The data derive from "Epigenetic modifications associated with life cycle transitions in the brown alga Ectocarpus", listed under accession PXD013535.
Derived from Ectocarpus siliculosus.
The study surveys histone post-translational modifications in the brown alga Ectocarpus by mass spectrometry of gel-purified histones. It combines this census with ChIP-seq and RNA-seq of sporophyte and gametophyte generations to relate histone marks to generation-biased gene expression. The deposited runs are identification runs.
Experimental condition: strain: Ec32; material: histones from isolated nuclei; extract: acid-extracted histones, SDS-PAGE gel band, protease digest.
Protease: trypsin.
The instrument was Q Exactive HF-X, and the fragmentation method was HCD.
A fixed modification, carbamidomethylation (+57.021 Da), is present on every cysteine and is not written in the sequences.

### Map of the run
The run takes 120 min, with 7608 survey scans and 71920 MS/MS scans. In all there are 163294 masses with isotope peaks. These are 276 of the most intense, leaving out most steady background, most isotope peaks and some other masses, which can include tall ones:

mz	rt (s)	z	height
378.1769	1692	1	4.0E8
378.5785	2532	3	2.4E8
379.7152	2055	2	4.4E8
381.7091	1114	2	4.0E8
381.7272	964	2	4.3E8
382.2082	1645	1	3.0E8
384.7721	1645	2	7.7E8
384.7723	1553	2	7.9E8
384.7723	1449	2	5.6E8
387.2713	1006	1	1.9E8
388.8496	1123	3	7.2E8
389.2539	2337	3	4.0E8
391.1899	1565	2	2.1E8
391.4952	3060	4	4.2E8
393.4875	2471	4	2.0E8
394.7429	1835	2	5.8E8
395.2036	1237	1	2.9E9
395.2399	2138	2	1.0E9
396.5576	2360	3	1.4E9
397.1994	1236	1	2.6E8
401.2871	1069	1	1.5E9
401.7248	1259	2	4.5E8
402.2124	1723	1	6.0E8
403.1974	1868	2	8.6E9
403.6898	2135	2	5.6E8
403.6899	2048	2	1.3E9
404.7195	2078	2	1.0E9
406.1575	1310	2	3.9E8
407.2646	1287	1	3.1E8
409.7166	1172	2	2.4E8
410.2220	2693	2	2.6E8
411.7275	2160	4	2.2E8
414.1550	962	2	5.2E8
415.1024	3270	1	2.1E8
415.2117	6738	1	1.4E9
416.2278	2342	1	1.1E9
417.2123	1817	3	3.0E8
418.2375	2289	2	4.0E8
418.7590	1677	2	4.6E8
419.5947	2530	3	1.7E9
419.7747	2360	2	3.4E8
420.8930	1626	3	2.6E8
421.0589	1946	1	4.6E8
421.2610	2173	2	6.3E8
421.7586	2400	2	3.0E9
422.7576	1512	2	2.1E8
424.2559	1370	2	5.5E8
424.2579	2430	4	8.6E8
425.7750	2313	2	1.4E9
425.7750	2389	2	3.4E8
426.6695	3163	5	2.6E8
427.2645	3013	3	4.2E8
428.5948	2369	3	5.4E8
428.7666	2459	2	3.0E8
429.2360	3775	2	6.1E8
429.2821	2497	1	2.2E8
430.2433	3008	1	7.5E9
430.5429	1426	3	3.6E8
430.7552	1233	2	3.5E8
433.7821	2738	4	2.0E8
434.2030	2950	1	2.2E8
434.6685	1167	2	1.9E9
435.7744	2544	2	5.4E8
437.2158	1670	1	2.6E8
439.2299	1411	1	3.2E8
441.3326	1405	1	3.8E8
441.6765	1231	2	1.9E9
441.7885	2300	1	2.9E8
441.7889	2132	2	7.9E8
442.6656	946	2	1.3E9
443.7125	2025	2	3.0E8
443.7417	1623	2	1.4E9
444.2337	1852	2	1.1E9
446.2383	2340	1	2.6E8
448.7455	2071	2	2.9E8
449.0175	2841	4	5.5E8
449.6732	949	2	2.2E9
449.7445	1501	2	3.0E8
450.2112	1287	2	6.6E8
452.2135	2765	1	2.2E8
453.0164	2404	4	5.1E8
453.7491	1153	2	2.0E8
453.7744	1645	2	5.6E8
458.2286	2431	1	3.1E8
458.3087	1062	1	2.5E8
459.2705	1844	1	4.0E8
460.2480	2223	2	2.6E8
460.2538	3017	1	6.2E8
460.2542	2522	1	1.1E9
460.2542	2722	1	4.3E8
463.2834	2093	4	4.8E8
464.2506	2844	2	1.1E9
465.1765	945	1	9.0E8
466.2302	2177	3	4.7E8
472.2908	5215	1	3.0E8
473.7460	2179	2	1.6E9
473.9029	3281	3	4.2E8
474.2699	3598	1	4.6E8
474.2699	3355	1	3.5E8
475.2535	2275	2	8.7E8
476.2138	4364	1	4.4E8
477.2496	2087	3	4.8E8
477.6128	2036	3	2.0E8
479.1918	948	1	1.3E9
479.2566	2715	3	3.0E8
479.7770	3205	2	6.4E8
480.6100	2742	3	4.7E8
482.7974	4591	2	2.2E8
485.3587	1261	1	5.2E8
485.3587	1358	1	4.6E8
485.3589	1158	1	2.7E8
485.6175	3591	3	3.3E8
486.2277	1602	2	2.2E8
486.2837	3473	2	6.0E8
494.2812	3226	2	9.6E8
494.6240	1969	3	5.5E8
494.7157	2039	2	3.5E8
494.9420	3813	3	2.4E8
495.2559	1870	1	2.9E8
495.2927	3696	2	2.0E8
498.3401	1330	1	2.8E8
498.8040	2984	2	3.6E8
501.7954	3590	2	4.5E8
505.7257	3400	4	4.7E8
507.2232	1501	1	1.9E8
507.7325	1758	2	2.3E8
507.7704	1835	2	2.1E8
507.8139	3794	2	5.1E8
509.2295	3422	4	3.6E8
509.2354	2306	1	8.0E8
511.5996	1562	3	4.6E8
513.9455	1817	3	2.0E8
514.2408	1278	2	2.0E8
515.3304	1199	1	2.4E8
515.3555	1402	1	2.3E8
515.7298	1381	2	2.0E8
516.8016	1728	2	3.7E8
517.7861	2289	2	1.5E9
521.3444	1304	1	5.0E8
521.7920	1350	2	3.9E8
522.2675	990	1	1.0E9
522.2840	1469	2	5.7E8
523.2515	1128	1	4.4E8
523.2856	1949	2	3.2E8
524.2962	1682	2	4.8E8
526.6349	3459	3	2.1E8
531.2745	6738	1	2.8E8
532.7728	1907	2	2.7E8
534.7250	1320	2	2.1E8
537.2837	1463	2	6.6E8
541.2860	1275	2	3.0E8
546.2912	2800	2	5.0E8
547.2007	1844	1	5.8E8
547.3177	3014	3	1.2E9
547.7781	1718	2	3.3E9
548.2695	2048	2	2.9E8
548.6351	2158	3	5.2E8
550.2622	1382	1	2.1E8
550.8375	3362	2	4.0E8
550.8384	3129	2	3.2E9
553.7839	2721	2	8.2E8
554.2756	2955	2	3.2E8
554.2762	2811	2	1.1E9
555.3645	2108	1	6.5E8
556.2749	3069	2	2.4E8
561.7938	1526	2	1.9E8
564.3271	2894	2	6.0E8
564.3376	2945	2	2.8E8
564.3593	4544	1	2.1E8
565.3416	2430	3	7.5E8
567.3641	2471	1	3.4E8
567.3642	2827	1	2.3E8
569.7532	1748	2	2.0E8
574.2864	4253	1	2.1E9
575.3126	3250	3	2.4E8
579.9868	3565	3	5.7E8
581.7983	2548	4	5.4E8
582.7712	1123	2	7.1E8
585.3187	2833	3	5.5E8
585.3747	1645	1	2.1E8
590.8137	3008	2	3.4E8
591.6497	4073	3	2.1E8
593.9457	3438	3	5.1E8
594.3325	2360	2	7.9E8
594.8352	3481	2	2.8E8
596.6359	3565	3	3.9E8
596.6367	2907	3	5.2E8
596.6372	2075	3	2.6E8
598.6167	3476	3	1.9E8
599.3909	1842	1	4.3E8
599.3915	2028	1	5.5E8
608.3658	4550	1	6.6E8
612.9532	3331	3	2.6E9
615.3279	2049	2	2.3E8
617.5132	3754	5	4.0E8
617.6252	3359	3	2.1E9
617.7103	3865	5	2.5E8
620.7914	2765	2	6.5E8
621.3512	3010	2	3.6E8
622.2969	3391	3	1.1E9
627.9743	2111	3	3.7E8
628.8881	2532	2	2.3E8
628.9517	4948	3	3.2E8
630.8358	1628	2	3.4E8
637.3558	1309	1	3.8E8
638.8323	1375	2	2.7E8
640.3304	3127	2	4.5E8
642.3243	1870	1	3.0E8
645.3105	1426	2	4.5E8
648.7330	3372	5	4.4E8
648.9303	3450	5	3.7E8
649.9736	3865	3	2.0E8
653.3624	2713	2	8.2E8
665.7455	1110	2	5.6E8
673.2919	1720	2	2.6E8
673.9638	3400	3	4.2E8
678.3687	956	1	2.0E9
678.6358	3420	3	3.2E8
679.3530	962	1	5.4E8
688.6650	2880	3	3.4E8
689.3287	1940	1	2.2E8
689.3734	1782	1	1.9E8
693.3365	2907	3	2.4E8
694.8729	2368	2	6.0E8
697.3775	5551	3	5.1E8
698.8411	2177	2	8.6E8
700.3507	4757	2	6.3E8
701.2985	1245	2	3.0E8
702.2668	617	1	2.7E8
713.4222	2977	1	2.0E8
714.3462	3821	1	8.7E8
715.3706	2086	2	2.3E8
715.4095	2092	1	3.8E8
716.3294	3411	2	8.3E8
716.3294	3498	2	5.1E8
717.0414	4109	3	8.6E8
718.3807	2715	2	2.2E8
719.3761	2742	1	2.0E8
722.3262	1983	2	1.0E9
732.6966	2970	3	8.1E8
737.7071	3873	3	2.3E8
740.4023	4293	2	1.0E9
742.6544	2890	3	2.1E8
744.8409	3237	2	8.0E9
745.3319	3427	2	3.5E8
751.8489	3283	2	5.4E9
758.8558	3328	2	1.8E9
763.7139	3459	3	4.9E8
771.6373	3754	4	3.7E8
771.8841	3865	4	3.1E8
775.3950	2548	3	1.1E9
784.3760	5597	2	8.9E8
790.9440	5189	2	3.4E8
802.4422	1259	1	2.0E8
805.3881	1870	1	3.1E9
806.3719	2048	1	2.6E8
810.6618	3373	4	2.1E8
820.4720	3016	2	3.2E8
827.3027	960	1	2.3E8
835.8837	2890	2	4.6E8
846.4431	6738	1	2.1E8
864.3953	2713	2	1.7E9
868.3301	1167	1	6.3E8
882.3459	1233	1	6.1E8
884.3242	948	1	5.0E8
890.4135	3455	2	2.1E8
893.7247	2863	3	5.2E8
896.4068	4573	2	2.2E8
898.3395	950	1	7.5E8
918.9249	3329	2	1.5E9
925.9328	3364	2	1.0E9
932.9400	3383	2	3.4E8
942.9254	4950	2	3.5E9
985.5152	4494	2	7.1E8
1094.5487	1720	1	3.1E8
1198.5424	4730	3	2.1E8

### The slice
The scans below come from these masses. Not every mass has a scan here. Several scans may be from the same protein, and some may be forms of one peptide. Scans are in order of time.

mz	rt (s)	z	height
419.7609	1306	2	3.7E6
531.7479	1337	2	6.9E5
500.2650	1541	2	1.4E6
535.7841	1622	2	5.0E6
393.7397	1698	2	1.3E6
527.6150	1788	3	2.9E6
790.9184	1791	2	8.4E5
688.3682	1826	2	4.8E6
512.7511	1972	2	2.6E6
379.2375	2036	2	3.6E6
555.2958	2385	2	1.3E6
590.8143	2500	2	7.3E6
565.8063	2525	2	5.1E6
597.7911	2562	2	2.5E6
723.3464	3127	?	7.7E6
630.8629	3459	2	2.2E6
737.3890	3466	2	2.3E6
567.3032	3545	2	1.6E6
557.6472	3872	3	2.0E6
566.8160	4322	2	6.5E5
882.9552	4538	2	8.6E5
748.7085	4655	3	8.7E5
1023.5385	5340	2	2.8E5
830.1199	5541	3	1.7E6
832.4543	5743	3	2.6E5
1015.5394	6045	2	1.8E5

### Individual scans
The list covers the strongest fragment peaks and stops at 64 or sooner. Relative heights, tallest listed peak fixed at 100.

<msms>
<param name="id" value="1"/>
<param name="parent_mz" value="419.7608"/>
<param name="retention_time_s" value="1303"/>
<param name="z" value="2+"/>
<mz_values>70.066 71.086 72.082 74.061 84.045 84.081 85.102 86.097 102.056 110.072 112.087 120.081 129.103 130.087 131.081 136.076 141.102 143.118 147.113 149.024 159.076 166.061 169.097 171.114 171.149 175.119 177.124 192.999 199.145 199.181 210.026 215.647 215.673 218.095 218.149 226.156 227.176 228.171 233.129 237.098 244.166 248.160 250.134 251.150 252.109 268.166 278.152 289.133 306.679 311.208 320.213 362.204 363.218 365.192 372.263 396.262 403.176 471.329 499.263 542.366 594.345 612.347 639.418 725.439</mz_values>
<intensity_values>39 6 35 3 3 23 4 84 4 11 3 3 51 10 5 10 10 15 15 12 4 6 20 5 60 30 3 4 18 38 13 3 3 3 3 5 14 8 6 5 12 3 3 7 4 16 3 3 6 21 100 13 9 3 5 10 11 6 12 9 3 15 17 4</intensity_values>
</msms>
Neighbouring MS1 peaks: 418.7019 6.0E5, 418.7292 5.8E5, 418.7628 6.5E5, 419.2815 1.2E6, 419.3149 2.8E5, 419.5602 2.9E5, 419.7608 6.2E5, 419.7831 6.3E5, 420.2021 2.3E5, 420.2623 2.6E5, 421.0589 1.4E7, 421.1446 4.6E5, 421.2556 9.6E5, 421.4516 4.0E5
Assignments:
mz,ion
147.113,y1 +K
248.160,y2 +T
362.204,y3 +N
499.263,y4 +H
250.134,y4 2+
612.347,y5 +L
306.679,y5 2+
725.439,y6 +L
363.218,y6 2+
227.176,b2 +IL
129.103,y1-H2O
130.087,y1-NH3
199.181,a2
365.192,int(LHN)
74.061,immonium T
84.081,immonium K-NH3
86.097,immonium L/I
110.072,immonium H
Potential peptides:
1. ILLHNTK [0.98]
Protein: Elongation factor 3 (Esi_0003_0273, D7FW62)

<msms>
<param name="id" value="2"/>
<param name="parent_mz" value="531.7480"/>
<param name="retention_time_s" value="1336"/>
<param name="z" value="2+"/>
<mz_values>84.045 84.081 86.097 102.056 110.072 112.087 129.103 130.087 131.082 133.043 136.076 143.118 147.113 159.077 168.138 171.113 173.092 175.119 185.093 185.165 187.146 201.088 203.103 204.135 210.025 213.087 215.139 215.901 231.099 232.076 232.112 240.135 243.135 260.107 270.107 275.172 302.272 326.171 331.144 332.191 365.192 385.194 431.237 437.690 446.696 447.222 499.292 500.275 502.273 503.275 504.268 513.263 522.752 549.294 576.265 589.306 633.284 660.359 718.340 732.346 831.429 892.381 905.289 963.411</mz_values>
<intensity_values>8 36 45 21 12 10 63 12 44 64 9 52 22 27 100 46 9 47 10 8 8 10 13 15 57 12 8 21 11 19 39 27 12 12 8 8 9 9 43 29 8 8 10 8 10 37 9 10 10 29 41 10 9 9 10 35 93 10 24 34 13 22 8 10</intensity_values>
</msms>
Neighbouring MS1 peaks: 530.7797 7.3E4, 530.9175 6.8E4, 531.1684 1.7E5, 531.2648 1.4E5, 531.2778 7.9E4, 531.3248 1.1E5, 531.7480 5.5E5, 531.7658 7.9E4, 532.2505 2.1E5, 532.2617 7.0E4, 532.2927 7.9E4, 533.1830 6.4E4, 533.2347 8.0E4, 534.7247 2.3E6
Assignments:
mz,ion
147.113,y1 +K
204.135,y2 +G
275.172,y3 +A
332.191,y4 +G
447.222,y5 +N[Deamidated]
576.265,y6 +E
633.284,y7 +G
732.346,y8 +V
892.381,y9 +C
446.696,y9 2+
963.411,y10 +A
171.113,b2 +VA
331.144,b3 +C
129.103,y1-H2O
130.087,y1-NH3
437.690,y9-H2O 2+
143.118,a2
522.752,precursor-H2O 2+
84.045,immonium E-H2O
84.081,immonium K-NH3
102.056,immonium E
133.043,immonium C(cam)
Potential peptides:
1. VACVGEN[Deamidated]GAGK [0.99]
Protein: Elongation factor 3 (Esi_0003_0273, D7FW62)

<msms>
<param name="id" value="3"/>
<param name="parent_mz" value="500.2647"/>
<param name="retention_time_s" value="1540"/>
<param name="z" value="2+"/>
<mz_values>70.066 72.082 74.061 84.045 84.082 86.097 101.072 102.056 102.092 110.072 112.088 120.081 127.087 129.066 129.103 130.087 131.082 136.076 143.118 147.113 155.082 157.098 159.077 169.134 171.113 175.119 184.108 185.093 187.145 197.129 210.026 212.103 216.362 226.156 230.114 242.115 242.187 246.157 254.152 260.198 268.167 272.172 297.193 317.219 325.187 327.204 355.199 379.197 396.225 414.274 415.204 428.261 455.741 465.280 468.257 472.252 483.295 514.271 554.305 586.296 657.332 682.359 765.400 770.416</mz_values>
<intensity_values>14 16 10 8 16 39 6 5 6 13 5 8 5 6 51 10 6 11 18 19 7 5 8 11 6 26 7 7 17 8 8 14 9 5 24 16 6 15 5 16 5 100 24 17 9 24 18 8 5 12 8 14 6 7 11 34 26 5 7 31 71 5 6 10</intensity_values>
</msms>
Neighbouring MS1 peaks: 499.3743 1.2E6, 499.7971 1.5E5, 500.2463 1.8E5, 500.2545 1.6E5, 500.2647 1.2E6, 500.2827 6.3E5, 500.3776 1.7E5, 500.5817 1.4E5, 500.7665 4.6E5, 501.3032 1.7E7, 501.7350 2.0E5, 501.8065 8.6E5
Assignments:
mz,ion
175.119,y1 +R
246.157,y2 +A
472.252,y4 +PE
586.296,y5 +N
657.332,y6 +A
770.416,y7 +I
129.066,b2 +AG
230.114,b3 +T
455.741,y9-H2O 2+
212.103,b3-H2O
325.187,b4-H2O
396.225,b5-H2O
101.072,a2
70.066,immonium P
74.061,immonium T
84.045,immonium E-H2O
86.097,immonium L/I
102.056,immonium E
112.088,immonium R-NH3
Potential peptides:
1. AGTIANPEAR [0.99]
Protein: Elongation factor 3 (Esi_0003_0273, D7FW62)

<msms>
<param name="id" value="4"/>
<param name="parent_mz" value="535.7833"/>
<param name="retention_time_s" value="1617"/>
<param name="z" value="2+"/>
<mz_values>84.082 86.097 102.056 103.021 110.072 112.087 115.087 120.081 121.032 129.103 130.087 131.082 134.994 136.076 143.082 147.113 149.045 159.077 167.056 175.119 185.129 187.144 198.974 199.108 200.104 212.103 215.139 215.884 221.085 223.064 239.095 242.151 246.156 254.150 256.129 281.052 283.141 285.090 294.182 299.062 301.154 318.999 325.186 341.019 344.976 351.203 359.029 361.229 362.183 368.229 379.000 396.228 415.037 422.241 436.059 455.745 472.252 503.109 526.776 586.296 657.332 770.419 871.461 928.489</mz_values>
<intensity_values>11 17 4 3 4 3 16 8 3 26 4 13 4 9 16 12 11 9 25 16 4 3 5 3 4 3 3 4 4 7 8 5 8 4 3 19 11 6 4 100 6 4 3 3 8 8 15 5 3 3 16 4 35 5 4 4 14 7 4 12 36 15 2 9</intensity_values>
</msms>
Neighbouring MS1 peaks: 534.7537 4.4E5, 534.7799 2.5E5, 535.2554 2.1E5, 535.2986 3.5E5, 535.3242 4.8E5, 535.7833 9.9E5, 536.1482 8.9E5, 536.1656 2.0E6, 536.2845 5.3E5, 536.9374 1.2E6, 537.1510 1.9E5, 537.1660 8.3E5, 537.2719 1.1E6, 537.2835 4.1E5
Relative to scan 3, this peptide measures about 71.04 Da heavier. Shared peaks include that scan's y1, y2, y4, y5, y6 and y7. Moved by the same mass: that scan's b2 to 200.104 (b3 here), b3 to 301.154 (b4 here).
Assignments:
mz,ion
175.119,y1 +R
246.156,y2 +A
472.252,y4 +PE
586.296,y5 +N
657.332,y6 +A
770.419,y7 +I
871.461,y8 +T
928.489,y9 +G
143.082,b2 +AA
200.104,b3 +G
301.154,b4 +T
455.745,y9-H2O 2+
283.141,b4-H2O
396.228,b5-H2O
115.087,a2
526.776,precursor-H2O 2+
86.097,immonium L/I
102.056,immonium E
112.087,immonium R-NH3
Potential peptides:
1. AAGTIANPEAR [0.99]
Protein: Elongation factor 3 (Esi_0003_0273, D7FW62)

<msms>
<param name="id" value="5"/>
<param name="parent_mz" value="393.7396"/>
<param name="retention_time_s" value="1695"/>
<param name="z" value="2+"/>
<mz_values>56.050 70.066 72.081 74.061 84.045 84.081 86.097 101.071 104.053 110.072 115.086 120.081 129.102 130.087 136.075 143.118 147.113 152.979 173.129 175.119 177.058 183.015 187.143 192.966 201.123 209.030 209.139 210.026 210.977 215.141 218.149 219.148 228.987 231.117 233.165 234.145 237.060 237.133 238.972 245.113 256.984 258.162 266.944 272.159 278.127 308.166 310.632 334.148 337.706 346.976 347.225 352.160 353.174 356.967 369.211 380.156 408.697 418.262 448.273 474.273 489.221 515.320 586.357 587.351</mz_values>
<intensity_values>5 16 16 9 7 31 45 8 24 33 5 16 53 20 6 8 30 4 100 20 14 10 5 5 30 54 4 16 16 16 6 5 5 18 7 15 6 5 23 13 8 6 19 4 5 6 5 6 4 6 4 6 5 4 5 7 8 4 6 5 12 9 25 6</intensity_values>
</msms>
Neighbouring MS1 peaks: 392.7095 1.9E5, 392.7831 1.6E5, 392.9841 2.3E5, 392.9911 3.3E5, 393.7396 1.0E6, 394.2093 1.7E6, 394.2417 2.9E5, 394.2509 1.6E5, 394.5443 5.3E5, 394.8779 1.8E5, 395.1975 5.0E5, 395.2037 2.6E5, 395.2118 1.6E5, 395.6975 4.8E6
Assignments:
mz,ion
147.113,y1 +K
218.149,y2 +A
418.262,y4 +SL
515.320,y5 +P
258.162,y5 2+
586.357,y6 +A
201.123,b2 +TV
272.159,b3 +A
369.211,b4 +P
129.102,y1-H2O
130.087,y1-NH3
74.061,a1
173.129,a2
70.066,immonium P
72.081,immonium V
84.081,immonium K-NH3
86.097,immonium L/I
Potential peptides:
1. TVAPSLAK [0.99]
Protein: Elongation factor 3 (Esi_0003_0273, D7FW62)
Looks chimeric with: HVDHMITLSK (3+), giving y2 234.145, b2 237.133, y3 347.225, b3 352.160, y4 448.273, b4 489.221

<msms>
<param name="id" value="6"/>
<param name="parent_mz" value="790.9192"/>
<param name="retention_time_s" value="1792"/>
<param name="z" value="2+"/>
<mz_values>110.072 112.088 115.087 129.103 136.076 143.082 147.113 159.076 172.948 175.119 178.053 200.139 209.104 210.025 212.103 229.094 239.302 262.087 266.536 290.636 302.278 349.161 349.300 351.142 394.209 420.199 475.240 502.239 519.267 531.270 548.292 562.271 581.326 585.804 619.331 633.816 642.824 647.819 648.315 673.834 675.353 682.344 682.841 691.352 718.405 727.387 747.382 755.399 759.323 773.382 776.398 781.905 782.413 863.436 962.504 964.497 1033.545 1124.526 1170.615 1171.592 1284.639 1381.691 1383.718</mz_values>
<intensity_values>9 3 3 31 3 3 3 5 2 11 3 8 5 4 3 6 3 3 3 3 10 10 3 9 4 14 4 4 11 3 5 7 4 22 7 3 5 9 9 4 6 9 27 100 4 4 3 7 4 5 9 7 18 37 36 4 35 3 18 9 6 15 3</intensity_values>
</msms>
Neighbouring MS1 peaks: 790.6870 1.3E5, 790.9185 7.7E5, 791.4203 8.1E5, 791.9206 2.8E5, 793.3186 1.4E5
Assignments:
mz,ion
175.119,y1 +R
475.240,y4 +GGW
562.271,y5 +S
675.353,y6 +L
776.398,y7 +T
863.436,y8 +S
962.504,y9 +V
1033.545,y10 +A
585.804,y11 2+ +H
1284.639,y12 +N
642.824,y12 2+
1381.691,y13 +P
691.352,y13 2+
755.399,y14 2+ +K
200.139,b2 +AK
548.292,b5 +PNH
619.331,b6 +A
718.405,b7 +V
633.816,y12-H2O 2+
682.344,y13-H2O 2+
682.841,y13-NH3 2+
394.209,b4-NH3
531.270,b5-NH3
781.905,precursor-H2O 2+
782.413,precursor-NH3 2+
209.104,int(HA)
212.103,int(PN)
349.161,int(PNH)
420.199,int(PNHA)
519.267,int(PNHAV)
110.072,immonium H
112.088,immonium R-NH3
Potential peptides:
1. AKPNHAVSTLSGGWR [0.99]
Protein: Elongation factor 3 (Esi_0003_0273, D7FW62)

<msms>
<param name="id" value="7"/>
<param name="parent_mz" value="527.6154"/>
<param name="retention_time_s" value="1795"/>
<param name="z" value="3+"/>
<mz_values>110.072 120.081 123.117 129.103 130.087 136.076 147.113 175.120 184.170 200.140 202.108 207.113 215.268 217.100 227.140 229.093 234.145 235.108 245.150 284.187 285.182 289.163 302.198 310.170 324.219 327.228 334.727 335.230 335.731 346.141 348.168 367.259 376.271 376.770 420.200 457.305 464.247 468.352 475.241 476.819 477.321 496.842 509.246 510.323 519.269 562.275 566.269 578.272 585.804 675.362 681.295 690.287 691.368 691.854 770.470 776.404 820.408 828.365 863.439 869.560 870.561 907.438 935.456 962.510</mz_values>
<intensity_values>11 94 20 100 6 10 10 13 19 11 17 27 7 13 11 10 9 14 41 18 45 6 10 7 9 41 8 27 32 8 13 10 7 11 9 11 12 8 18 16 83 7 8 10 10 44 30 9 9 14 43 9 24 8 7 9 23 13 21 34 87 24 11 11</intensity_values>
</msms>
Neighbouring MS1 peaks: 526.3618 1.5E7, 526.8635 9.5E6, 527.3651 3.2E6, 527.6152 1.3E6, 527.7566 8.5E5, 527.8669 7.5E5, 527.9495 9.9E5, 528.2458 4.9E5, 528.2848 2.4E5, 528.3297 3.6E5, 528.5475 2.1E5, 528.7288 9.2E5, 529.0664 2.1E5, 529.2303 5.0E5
The same neutral mass as scan 6, at another charge and at about the same time. Shared peaks include scan 6's y1, y4, y5, y6, y7, y8, y9 and y11 2+.
Assignments:
mz,ion
175.120,y1 +R
475.241,y4 +GGW
562.275,y5 +S
675.362,y6 +L
776.404,y7 +T
863.439,y8 +S
962.510,y9 +V
585.804,y11 2+ +HA
200.140,b2 +AK
310.170,b6 2+
110.072,immonium H
Potential peptides:
1. AKPNHAVSTLSGGWR [0.90]
Protein: Elongation factor 3 (Esi_0003_0273, D7FW62)

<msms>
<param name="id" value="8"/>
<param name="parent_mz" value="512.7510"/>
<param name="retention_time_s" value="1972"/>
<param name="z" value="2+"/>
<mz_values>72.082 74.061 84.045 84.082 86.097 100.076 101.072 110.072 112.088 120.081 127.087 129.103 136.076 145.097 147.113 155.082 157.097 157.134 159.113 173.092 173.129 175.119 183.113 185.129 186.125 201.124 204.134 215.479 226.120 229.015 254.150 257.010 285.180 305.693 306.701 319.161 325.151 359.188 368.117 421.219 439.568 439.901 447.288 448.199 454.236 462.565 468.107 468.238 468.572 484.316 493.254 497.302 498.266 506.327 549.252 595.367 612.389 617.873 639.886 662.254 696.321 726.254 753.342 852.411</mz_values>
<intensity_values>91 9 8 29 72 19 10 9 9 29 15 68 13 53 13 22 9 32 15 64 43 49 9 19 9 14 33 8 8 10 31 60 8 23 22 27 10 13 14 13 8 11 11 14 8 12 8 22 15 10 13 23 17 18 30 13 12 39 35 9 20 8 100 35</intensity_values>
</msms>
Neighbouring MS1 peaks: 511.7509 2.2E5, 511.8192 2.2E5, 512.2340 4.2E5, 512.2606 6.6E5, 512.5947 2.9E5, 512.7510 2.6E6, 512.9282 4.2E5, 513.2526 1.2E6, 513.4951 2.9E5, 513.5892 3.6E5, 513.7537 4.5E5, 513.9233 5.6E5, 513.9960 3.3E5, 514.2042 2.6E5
Assignments:
mz,ion
147.113,y1 +K
204.134,y2 +G
319.161,y3 +D
448.199,y4 +E
549.252,y5 +T
696.321,y6 +F
753.342,y7 +G
852.411,y8 +V
173.092,b2 +AT
129.103,y1-H2O
186.125,y2-H2O
155.082,b2-H2O
254.150,b3-H2O
145.097,a2
72.082,immonium V
74.061,immonium T
84.045,immonium E-H2O
84.082,immonium K-NH3
120.081,immonium F
Potential peptides:
1. ATVGFTEDGK [0.99]
Protein: Elongation factor 3 (Esi_0003_0273, D7FW62)

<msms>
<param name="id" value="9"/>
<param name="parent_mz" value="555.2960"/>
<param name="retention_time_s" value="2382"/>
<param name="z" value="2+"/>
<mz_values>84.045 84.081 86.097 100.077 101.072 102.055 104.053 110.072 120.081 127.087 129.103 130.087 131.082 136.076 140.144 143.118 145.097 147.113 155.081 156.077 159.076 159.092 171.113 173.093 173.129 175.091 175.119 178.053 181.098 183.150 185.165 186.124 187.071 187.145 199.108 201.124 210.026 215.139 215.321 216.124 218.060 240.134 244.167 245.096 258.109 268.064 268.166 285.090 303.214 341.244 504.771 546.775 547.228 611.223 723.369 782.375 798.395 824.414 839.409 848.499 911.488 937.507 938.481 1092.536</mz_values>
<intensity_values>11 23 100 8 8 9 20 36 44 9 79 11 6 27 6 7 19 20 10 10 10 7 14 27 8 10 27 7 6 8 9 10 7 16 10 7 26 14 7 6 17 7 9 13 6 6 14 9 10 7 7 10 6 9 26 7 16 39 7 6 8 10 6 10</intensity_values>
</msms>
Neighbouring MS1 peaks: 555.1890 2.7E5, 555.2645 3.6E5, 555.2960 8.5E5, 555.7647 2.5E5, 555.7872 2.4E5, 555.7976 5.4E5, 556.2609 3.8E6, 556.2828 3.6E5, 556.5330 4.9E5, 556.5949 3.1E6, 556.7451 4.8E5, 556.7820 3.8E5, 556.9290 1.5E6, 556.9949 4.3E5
Assignments:
mz,ion
147.113,y1 +K
723.369,y7
824.414,y8 +T
937.507,y9 +I
173.093,b2 +AT
129.103,y1-H2O
130.087,y1-NH3
201.124,y2-NH3
155.081,b2-H2O
268.166,b3-H2O
145.097,a2
84.045,immonium E-H2O
84.081,immonium K-NH3
86.097,immonium L/I
102.055,immonium E
120.081,immonium F
Potential peptides:
1. ATITGETFAAK [0.85]
Protein: Elongation factor 3 (Esi_0003_0273, D7FW62)

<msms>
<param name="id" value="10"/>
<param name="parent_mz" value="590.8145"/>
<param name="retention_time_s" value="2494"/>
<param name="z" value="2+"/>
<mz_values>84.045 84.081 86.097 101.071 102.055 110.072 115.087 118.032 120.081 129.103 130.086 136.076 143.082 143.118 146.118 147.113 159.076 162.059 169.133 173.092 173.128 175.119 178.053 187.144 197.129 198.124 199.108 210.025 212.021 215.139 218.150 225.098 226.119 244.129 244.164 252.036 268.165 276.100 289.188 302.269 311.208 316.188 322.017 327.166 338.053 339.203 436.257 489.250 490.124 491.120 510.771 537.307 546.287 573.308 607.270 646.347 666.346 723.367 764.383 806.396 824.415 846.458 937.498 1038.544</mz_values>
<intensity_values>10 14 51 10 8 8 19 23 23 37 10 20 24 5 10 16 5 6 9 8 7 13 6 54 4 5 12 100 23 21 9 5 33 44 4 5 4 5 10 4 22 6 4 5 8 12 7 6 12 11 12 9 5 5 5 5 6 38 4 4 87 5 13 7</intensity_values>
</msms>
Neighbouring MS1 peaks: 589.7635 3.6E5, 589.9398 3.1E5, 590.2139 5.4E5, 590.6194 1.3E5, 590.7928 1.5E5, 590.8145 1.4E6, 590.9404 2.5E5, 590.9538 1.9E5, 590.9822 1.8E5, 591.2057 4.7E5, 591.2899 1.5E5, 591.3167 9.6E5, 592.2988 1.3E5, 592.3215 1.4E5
Compared with scan 9, this peptide measures about 71.04 Da heavier. Recurring here: scan 9's y1, y7, y8 and y9. Moved by the same mass: that scan's b2 to 244.129 (b3 here).
Assignments:
mz,ion
147.113,y1 +K
218.150,y2 +A
289.188,y3 +A
436.257,y4 +F
537.307,y5 +T
666.346,y6 +E
723.367,y7 +G
824.415,y8 +T
937.498,y9 +I
1038.544,y10 +T
143.082,b2 +AA
244.129,b3 +T
129.103,y1-H2O
130.086,y1-NH3
510.771,y10-H2O 2+
546.287,y11-H2O 2+
226.119,b3-H2O
339.203,b4-H2O
115.087,a2
159.076,int(TG)
173.092,int(AT)
187.144,int(TI-CO)
197.129,int(TI-H2O)
215.139,int(TI)
316.188,int(TIT)
84.045,immonium E-H2O
84.081,immonium K-NH3
86.097,immonium L/I
102.055,immonium E
120.081,immonium F
Potential peptides:
1. AATITGETFAAK [0.99]
Protein: Elongation factor 3 (Esi_0003_0273, D7FW62)

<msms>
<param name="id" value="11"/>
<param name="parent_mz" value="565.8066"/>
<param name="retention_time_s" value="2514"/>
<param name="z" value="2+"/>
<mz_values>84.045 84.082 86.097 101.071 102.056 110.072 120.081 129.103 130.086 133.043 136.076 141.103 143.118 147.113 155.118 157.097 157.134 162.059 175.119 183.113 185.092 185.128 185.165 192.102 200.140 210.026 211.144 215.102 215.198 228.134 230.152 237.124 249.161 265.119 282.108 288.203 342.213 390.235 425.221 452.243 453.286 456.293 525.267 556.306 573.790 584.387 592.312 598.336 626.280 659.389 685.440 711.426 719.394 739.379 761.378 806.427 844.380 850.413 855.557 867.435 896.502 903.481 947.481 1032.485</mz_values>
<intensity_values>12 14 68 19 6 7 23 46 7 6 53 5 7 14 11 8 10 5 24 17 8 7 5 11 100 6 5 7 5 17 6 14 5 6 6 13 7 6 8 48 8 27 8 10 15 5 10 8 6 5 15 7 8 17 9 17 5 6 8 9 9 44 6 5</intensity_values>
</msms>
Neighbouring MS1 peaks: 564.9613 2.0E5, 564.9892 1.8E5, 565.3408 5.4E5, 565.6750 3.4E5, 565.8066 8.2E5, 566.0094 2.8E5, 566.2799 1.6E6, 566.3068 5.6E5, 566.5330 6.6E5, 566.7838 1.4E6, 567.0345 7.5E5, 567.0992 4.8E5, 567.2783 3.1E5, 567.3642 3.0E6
Assignments:
mz,ion
147.113,y1 +K
719.394,y7
806.427,y8 +S
903.481,y9 +P
452.243,y9 2+
228.134,b2 +NL
129.103,y1-H2O
130.086,y1-NH3
200.140,a2
84.082,immonium K-NH3
86.097,immonium L/I
Potential peptides:
1. NLPSDATATLK [0.90]
Protein: Elongation factor 3 (Esi_0003_0273, D7FW62)
Looks chimeric with: VLRDNIQGITKPAIR (3+), giving y1 175.119, y2 288.203, y4 456.293, y5 584.387, b5 598.336, y6 685.440, b8 896.502

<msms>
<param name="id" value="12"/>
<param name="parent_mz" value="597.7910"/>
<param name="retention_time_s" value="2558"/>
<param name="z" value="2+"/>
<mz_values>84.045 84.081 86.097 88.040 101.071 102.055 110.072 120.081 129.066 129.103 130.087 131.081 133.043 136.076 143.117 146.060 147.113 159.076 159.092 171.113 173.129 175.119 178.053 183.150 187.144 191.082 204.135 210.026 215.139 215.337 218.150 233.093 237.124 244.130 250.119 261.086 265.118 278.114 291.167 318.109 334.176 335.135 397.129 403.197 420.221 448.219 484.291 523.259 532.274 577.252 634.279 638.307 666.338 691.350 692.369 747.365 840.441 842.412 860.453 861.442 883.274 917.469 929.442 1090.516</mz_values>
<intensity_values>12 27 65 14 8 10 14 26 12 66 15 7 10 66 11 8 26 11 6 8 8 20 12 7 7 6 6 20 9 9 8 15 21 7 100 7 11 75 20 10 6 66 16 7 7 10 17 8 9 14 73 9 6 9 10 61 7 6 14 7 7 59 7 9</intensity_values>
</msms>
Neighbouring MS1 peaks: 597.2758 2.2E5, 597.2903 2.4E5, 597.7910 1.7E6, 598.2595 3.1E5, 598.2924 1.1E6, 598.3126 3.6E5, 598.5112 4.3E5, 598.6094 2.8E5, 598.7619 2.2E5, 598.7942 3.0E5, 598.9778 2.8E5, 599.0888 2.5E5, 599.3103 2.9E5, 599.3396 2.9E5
Assignments:
mz,ion
147.113,y1 +K
204.135,y2 +G
291.167,y3 +S
634.279,y7
747.365,y8 +L
860.453,y9 +L
917.469,y10 +G
278.114,b2 +NY
335.135,b3 +G
448.219,b4 +L
129.103,y1-H2O
130.087,y1-NH3
261.086,b2-NH3
318.109,b3-NH3
250.119,a2
420.221,a4
143.117,int(GL-CO)
171.113,int(GL)
334.176,int(YGL)
84.081,immonium K-NH3
86.097,immonium L/I
88.040,immonium D
136.076,immonium Y
Potential peptides:
1. NYGLLGGNDSGK [0.99]
Protein: Elongation factor 3 (Esi_0003_0273, D7FW62)

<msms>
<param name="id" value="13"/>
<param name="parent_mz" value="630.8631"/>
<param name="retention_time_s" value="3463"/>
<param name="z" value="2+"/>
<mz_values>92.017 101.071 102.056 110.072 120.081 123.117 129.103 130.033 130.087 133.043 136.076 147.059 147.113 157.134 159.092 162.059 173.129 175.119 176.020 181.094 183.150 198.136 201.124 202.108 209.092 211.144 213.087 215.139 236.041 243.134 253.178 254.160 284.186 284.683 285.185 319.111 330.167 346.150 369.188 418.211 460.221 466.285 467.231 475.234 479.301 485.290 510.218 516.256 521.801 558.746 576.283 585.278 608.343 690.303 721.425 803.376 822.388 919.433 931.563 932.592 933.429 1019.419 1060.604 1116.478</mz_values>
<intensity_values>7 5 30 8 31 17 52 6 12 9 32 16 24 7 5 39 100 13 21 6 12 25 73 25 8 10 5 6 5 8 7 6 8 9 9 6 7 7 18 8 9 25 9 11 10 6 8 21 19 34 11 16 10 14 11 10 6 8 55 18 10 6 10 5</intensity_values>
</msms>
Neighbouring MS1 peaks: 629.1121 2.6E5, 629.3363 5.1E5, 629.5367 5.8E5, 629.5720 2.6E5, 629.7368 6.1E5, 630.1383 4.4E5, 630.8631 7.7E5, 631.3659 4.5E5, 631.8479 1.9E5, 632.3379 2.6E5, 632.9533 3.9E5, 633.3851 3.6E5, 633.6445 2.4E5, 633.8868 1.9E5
Assignments:
mz,ion
147.113,y1 +K
479.301,y4 +GFK
608.343,y5 +E
721.425,y6 +L
931.563,y8 +PL
466.285,y8 2+
1060.604,y9 +E
201.124,b2 +SL
330.167,b3 +E
129.103,y1-H2O
130.087,y1-NH3
521.801,y9-H2O 2+
173.129,a2
102.056,immonium E
120.081,immonium F
Potential peptides:
1. SLEPLLEGFKK [0.99]
Protein: Elongation factor 3 (Esi_0003_0273, D7FW62)

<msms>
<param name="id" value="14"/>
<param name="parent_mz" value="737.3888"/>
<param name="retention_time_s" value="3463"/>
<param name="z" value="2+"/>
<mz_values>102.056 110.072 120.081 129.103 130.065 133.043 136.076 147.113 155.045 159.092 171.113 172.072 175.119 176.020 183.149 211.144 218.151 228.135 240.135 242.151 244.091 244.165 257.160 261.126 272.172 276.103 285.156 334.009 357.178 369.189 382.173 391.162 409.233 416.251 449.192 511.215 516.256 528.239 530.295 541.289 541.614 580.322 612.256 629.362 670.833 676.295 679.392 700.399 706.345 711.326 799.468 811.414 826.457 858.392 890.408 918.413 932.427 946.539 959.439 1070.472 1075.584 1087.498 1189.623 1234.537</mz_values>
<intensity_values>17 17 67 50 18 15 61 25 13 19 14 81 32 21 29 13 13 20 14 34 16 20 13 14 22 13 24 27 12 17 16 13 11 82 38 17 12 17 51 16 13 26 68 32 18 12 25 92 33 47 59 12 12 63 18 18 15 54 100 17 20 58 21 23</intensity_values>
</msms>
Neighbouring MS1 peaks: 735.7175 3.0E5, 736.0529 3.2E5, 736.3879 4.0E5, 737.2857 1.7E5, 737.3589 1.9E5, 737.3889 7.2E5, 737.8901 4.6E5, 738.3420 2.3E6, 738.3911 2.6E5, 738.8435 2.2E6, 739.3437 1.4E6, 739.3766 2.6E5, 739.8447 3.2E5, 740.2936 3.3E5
Assignments:
mz,ion
147.113,y1 +K
218.151,y2 +A
416.251,y4 +PT
530.295,y5 +N
629.362,y6 +V
700.399,y7 +A
799.468,y8 +V
946.539,y9 +F
1075.584,y10 +E
1189.623,y11 +N
172.072,b2 +GN
285.156,b3 +L
528.239,b5 +NE
129.103,y1-H2O
155.045,b2-NH3
382.173,b4-NH3
511.215,b5-NH3
257.160,a3
357.178,int(LNE)
391.162,int(NEF)
102.056,immonium E
120.081,immonium F
Potential peptides:
1. GNLNEFVAVNPTAK [0.99]
Protein: Elongation factor 3 (Esi_0003_0273, D7FW62)

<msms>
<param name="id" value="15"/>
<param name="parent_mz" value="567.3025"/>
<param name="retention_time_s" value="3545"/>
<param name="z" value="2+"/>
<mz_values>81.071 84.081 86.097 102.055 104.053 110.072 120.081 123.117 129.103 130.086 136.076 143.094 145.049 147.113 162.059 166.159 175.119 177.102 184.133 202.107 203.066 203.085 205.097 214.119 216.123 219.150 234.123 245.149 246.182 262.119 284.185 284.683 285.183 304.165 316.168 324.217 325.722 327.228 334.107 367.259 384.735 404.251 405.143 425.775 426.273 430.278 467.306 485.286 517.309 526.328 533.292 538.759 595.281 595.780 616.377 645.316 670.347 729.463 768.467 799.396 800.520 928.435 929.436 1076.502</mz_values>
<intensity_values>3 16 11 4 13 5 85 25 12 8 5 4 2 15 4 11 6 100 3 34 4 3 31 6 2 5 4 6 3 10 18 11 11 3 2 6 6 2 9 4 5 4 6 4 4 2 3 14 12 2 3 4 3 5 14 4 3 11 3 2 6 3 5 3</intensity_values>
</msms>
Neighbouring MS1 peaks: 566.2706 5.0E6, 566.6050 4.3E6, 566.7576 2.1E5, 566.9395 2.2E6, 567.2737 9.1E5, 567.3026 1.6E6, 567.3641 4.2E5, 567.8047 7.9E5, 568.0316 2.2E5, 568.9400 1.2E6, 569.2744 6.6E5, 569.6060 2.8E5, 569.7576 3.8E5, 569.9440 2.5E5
Assignments:
mz,ion
175.119,y1 +R
430.278,y4 +AAI
517.309,y5 +S
616.377,y6 +V
729.463,y7 +L
203.066,b2 +SD
334.107,b3 +M
405.143,b4 +A
86.097,immonium L/I
104.053,immonium M
Potential peptides:
1. SDMALVSAAIR [0.90]
Protein: Elongation factor 3 (Esi_0003_0273, D7FW62)
Looks chimeric with: GFGFVNFEEHESAVK (3+), giving y1 147.113, b2 205.097, y2 246.182, b3 262.119, y4 404.251, y5 533.292, y7 799.396, y8 928.435

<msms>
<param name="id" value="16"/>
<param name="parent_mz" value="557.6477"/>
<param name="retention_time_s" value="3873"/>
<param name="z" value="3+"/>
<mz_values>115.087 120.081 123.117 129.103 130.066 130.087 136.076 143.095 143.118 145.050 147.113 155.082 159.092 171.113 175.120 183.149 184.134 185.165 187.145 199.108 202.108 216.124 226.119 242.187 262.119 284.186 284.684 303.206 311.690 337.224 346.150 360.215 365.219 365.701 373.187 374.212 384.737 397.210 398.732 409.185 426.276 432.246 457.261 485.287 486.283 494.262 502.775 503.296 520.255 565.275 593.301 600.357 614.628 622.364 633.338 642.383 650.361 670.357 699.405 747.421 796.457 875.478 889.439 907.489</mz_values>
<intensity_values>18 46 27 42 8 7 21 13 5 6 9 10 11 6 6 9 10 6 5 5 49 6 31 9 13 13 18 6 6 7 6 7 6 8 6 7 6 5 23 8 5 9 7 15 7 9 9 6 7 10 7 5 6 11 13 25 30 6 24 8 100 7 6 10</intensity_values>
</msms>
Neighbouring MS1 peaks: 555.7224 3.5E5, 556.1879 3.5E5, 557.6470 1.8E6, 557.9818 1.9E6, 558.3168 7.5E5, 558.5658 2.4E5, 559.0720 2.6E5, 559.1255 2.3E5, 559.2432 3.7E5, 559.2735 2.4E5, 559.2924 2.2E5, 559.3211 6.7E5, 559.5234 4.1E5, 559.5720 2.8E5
Assignments:
mz,ion
147.113,y1 +K
303.206,y3 +GV
432.246,y4 +E
642.383,y6 +PI
699.405,y7 +G
796.457,y8 +P
398.732,y8 2+
242.187,b2 +LK
503.296,b4 +FN
650.361,b5 +F
747.421,b6 +P
374.212,b6 2+
875.478,b7 +Q
129.103,y1-H2O
130.087,y1-NH3
907.489,y9-NH3
502.775,y10-NH3 2+
485.287,b4-H2O
633.338,b5-NH3
365.701,b6-NH3 2+
155.082,int(PG)
226.119,int(PQ)
262.119,int(FN)
365.219,int(PGPI)
373.187,int(FPQ)
397.210,int(GPIE)
409.185,int(FNF)
494.262,int(PGPIE)
120.081,immonium F
Potential peptides:
1. LKFNFPQPGPIEGVK [0.99]
Protein: Elongation factor 3 (Esi_0003_0273, D7FW62)

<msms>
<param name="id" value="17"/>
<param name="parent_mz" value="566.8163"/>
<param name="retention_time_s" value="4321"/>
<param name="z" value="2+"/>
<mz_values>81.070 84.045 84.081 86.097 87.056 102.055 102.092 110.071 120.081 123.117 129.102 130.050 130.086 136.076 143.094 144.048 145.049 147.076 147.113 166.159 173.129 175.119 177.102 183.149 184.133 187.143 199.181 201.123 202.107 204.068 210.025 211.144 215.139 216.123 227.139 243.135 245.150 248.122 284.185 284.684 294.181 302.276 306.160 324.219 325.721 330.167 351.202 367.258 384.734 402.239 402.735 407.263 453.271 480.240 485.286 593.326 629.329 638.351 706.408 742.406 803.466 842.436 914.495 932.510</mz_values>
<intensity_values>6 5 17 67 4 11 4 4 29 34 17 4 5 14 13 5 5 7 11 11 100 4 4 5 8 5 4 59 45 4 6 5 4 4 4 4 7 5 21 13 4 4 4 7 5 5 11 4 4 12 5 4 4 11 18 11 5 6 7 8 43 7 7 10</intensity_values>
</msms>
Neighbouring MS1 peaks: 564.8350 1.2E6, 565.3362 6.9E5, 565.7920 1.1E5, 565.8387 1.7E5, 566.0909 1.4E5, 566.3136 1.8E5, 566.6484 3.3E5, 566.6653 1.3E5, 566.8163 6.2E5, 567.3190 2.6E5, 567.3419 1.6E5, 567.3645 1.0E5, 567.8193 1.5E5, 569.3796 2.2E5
Compared with scan 13, this peptide measures about 128.09 Da lighter. The peaks in common include scan 13's b2, b3 and y1. Moved by the same mass, divided by the ion's charge: scan 13's y4 to 351.202 (y3 here), y5 to 480.240 (y4 here), y6 to 593.326 (y5 here), y8 to 803.466 (y7 here), y8 2+ to 402.239 (y7 2+ here).
Assignments:
mz,ion
147.113,y1 +K
294.181,y2 +F
351.202,y3 +G
480.240,y4 +E
593.326,y5 +L
706.408,y6 +L
803.466,y7 +P
402.239,y7 2+
932.510,y8 +E
201.123,b2 +SL
330.167,b3 +E
129.102,y1-H2O
130.086,y1-NH3
914.495,y8-H2O
173.129,a2
183.149,int(PL-CO)
211.144,int(PL)
215.139,int(LE-CO)
243.135,int(LE)
453.271,int(LEPL)
84.045,immonium E-H2O
84.081,immonium K-NH3
86.097,immonium L/I
102.055,immonium E
120.081,immonium F
Potential peptides:
1. SLEPLLEGFK [0.99]
Protein: Elongation factor 3 (Esi_0003_0273, D7FW62)

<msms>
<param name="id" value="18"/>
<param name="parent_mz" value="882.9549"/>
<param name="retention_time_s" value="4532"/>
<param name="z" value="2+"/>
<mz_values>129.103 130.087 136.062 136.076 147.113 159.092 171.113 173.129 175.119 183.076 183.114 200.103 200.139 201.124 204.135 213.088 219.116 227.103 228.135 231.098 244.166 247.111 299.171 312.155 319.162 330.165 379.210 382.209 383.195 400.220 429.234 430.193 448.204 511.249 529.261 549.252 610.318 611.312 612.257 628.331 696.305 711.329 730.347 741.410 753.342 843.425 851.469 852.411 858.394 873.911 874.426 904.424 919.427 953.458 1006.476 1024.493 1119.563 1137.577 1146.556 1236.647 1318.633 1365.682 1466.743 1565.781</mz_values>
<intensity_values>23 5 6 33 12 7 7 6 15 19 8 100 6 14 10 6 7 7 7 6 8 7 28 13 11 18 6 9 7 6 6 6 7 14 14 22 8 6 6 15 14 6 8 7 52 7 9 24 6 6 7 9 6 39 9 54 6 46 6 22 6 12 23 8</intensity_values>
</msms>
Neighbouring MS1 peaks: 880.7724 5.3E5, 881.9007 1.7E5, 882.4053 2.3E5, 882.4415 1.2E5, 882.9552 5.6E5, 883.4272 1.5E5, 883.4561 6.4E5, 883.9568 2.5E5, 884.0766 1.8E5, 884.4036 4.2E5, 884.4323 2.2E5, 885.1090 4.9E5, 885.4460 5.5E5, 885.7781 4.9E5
Relative to scan 8, this peptide measures about 740.41 Da heavier. The peaks in common include that scan's y1, y2, y3, y4, y5, y7 and y8.
Assignments:
mz,ion
147.113,y1 +K
204.135,y2 +G
319.162,y3 +D
448.204,y4 +E
549.252,y5 +T
753.342,y7 +GF
852.411,y8 +V
953.458,y9 +T
1024.493,y10 +A
1137.577,y11 +L
1236.647,y12 +V
1365.682,y13 +E
1466.743,y14 +T
200.103,b2 +AQ
299.171,b3 +V
400.220,b4 +T
529.261,b5 +E
628.331,b6 +V
741.410,b7 +L
129.103,y1-H2O
130.087,y1-NH3
430.193,y4-H2O
1006.476,y10-H2O
1119.563,y11-H2O
183.076,b2-NH3
382.209,b4-H2O
383.195,b4-NH3
511.249,b5-H2O
610.318,b6-H2O
173.129,int(VT-CO)
183.114,int(VT-H2O)
200.139,int(QV-CO)
201.124,int(VT)
213.088,int(TE-H2O)
228.135,int(QV)
231.098,int(TE)
312.155,int(VTE-H2O)
330.165,int(VTE)
429.234,int(VTEV)
Potential peptides:
1. AQVTEVLATVGFTEDGK [0.99]
Protein: Elongation factor 3 (Esi_0003_0273, D7FW62)

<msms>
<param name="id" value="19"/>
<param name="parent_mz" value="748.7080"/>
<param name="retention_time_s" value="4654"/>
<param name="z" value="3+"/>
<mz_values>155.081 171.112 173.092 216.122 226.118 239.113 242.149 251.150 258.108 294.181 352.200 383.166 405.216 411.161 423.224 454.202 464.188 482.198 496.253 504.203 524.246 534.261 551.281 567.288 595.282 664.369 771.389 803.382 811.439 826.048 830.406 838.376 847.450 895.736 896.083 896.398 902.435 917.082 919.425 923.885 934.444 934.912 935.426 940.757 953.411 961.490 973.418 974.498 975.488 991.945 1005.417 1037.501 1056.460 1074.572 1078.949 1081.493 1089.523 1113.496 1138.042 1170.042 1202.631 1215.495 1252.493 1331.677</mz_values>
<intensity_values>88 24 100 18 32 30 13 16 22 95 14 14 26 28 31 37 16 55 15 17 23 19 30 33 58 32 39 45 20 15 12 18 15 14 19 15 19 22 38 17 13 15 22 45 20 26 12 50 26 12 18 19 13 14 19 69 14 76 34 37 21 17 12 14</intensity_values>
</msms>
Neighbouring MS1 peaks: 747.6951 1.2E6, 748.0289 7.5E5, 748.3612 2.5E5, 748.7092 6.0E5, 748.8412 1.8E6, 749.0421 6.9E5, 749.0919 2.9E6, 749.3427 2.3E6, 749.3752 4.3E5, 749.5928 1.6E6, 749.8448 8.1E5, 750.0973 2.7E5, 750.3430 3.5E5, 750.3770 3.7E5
Assignments:
mz,ion
847.450,y7
961.490,y8 +N
1074.572,y9 +L
1202.631,y11 +GA
1331.677,y12 +E
830.406,y15 2+ +EQA
1037.501,y20 2+
171.112,b2 +AV
919.425,b19 2+
567.288,b7-H2O
1081.493,b12-H2O
Potential peptides:
1. AVGGSNVEQAEGALNAMTHFIK [0.90]
Protein: Elongation factor 3 (Esi_0003_0273, D7FW62)
Looks chimeric with: ATAGDTHLGGEDFDNRM[Oxidation]VDYFLQEFK (4+), giving b2 173.092, y2 294.181, y3 423.224, y4 551.281, y5 664.369, y7 974.498, y8 1089.523

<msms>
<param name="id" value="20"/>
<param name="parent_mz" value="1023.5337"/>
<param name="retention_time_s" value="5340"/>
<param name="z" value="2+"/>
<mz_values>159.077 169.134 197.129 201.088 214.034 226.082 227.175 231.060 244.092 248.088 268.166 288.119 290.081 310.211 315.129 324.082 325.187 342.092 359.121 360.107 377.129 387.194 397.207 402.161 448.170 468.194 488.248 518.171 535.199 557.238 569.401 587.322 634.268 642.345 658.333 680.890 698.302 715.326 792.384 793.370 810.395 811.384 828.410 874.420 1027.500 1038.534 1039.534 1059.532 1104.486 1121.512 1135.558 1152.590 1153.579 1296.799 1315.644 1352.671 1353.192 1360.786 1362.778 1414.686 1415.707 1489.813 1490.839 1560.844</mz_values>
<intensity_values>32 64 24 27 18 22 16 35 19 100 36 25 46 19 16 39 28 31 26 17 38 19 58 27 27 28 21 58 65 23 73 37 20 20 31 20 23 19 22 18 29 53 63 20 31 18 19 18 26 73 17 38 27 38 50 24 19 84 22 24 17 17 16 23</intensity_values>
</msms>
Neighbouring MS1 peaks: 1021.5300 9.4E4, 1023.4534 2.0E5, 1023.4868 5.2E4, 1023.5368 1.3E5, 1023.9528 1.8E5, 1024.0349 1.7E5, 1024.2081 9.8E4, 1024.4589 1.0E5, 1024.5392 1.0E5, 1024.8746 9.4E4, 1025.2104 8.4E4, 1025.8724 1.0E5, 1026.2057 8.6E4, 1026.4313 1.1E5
Assignments:
mz,ion
569.401,y5
1360.786,y12
680.890,y12 2+
1489.813,y13 +E
1560.844,y14 +A
290.081,b2 +EC
557.238,b5 +PVA
468.194,b4-H2O
Potential peptides:
1. ECPVAEPYM[Oxidation]ASLLPIVLK [0.90]
Protein: Elongation factor 3 (Esi_0003_0273, D7FW62)

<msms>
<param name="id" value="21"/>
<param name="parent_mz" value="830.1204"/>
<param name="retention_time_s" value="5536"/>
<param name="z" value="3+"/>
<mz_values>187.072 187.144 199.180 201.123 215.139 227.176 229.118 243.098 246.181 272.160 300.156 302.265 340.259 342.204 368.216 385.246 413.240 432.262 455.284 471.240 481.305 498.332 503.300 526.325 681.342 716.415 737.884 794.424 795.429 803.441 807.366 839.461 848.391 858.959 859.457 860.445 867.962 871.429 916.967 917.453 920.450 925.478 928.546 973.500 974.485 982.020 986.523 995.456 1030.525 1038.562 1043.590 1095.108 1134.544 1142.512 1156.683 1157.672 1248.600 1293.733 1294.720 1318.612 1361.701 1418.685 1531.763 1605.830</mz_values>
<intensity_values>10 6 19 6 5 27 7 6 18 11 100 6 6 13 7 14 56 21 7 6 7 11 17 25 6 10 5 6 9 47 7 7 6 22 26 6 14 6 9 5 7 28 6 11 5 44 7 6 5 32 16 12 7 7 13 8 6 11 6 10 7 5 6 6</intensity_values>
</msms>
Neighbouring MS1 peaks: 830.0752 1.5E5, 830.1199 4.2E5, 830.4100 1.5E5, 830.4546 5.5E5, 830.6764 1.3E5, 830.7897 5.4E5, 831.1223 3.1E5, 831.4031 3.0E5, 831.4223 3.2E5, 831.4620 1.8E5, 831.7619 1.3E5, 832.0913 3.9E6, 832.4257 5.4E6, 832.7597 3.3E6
Assignments:
mz,ion
246.181,y2 +VK
432.262,y3 +W
503.300,y4 +A
716.415,y6 +NV
1043.590,y9 +DVI
1156.683,y10 +L
1293.733,y11 +H
803.441,y14 2+ +PTN
867.962,y15 2+ +E
925.478,y16 2+ +D
982.020,y17 2+ +L
1038.562,y18 2+ +L
1095.108,y19 2+ +L
187.072,b2 +AD
300.156,b3 +I
413.240,b4 +L
526.325,b5 +L
858.959,y15-H2O 2+
859.457,y15-NH3 2+
916.967,y16-NH3 2+
973.500,y17-NH3 2+
272.160,a3
385.246,a4
498.332,a5
199.180,int(IL-CO)
201.123,int(DI-CO)
227.176,int(IL)
229.118,int(DI)
340.259,int(ILL)
342.204,int(DIL)
455.284,int(DILL)
Potential peptides:
1. ADILLLDEPTNHLDVINVAWVK [0.99]
Protein: Elongation factor 3 (Esi_0003_0273, D7FW62)

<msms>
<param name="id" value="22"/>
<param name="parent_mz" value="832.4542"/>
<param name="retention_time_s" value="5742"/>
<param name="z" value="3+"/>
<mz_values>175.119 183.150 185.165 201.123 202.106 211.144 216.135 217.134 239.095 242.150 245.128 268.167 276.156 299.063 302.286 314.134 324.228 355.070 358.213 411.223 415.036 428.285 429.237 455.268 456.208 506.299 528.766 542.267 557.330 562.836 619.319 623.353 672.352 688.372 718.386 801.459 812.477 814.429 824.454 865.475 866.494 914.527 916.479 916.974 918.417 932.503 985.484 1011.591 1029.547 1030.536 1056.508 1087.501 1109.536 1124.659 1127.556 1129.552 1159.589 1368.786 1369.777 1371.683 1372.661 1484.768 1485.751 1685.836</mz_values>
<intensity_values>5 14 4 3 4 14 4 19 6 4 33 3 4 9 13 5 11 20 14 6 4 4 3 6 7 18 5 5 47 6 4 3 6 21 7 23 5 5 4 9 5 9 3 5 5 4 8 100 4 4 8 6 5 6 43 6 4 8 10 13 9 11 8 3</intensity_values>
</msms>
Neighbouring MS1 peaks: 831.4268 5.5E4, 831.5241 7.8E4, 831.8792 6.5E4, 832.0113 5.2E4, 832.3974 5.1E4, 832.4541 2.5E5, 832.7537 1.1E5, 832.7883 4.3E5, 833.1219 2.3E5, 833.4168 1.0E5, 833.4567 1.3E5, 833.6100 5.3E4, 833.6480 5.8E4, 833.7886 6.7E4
Assignments:
mz,ion
276.156,y2 +EK
557.330,y5 +PAL
688.372,y6 +M
801.459,y7 +L
914.527,y8 +L
1011.591,y9 +P
506.299,y9 2+
1124.659,y10 +L
562.836,y10 2+
1368.786,y12 +PF
216.135,b2 +SK
428.285,b4 +LV
672.352,b6 +DE
985.484,b9 +PTD
1056.508,b10 +A
528.766,b10 2+
1127.556,b11 +A
1371.683,b13 +PF
1484.768,b14 +L
1109.536,b11-H2O
183.150,int(LP-CO)
211.144,int(LP)
217.134,int(PF-CO)
245.128,int(PF)
314.134,int(PTD)
324.228,int(LPL)
358.213,int(PFL)
411.223,int(PALE)
455.268,int(PFLP)
456.208,int(PTDAA)
Potential peptides:
1. SKLVDEPTDAAPFLPLLMPALEK [0.99]
Protein: Elongation factor 3 (Esi_0003_0273, D7FW62)

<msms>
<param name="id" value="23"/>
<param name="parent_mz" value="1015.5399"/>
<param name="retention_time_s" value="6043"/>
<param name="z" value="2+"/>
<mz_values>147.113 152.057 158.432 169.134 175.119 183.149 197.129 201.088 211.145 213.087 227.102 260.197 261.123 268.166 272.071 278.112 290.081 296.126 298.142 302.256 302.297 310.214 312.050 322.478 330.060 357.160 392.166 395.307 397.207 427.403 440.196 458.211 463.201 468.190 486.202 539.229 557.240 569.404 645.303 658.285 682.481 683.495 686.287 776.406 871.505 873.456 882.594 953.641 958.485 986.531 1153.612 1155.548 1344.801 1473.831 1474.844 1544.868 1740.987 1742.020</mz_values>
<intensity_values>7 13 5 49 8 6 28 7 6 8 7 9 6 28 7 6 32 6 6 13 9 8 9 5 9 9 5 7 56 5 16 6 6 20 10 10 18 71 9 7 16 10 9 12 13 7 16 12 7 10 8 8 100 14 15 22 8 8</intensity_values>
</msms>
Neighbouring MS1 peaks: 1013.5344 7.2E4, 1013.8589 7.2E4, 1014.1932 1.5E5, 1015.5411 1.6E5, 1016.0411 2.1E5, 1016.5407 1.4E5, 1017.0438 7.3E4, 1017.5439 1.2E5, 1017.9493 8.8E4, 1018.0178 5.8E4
Relative to scan 20, this peptide measures about 15.99 Da lighter. Recurring here: that scan's b2, b5 and y5. Moved by the same mass: that scan's y12 to 1344.801, y13 to 1473.831, y14 to 1544.868.
Assignments:
mz,ion
147.113,y1 +K
260.197,y2 +L
569.404,y5 +PIV
682.481,y6 +L
882.594,y8 +SL
953.641,y9 +A
1344.801,y12 +PYM
1473.831,y13 +E
1544.868,y14 +A
1740.987,y16 +PV
290.081,b2 +EC
486.202,b4 +PV
557.240,b5 +A
686.287,b6 +E
272.071,b2-H2O
468.190,b4-H2O
539.229,b5-H2O
658.285,a6
169.134,int(PV-CO)
183.149,int(LP-CO)
197.129,int(PV)
201.088,int(AE)
211.145,int(LP)
227.102,int(EP)
261.123,int(PY)
268.166,int(PVA)
298.142,int(AEP)
310.214,int(PIV)
357.160,int(CPV)
392.166,int(PYM)
397.207,int(PVAE)
463.201,int(PYMA)
1474.844,y13 isotope
Potential peptides:
1. ECPVAEPYMASLLPIVLK [0.99]
Protein: Elongation factor 3 (Esi_0003_0273, D7FW62)

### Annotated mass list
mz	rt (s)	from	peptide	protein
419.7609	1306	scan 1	ILLHNTK	Elongation factor 3 (D7FW62)
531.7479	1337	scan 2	VACVGEN[Deamidated]GAGK	Elongation factor 3 (D7FW62)
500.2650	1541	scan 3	AGTIANPEAR	Elongation factor 3 (D7FW62)
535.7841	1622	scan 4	AAGTIANPEAR	Elongation factor 3 (D7FW62)
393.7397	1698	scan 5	TVAPSLAK	Elongation factor 3 (D7FW62)
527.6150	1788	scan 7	AKPNHAVSTLSGGWR	Elongation factor 3 (D7FW62)
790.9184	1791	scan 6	AKPNHAVSTLSGGWR	Elongation factor 3 (D7FW62)
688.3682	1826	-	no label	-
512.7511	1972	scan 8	ATVGFTEDGK	Elongation factor 3 (D7FW62)
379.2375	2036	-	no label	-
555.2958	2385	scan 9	ATITGETFAAK	Elongation factor 3 (D7FW62)
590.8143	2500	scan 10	AATITGETFAAK	Elongation factor 3 (D7FW62)
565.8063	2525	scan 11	NLPSDATATLK	Elongation factor 3 (D7FW62)
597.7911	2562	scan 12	NYGLLGGNDSGK	Elongation factor 3 (D7FW62)
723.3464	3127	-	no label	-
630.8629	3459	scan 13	SLEPLLEGFKK	Elongation factor 3 (D7FW62)
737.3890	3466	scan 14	GNLNEFVAVNPTAK	Elongation factor 3 (D7FW62)
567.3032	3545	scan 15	SDMALVSAAIR	Elongation factor 3 (D7FW62)
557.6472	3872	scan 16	LKFNFPQPGPIEGVK	Elongation factor 3 (D7FW62)
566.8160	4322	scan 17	SLEPLLEGFK	Elongation factor 3 (D7FW62)
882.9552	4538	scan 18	AQVTEVLATVGFTEDGK	Elongation factor 3 (D7FW62)
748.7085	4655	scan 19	AVGGSNVEQAEGALNAMTHFIK	Elongation factor 3 (D7FW62)
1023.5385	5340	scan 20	ECPVAEPYM[Oxidation]ASLLPIVLK	Elongation factor 3 (D7FW62)
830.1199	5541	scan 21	ADILLLDEPTNHLDVINVAWVK	Elongation factor 3 (D7FW62)
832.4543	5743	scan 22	SKLVDEPTDAAPFLPLLMPALEK	Elongation factor 3 (D7FW62)
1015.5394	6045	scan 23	ECPVAEPYMASLLPIVLK	Elongation factor 3 (D7FW62)

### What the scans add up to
- Scans 1, 2, 3, 4, 5, 6, 7, 8, 9, 10, 11, 12, 13, 14, 15, 16, 17, 18, 19, 20, 21, 22 and 23: 21 peptides of Elongation factor 3 (Esi_0003_0273, D7FW62). These scans cover residues 43-93, 105-116, 270-303, 328-346, 388-398, 433-439, 447-458, 515-546, 559-580, 621-634, 644-658 and 695-705 of its 1048 residues.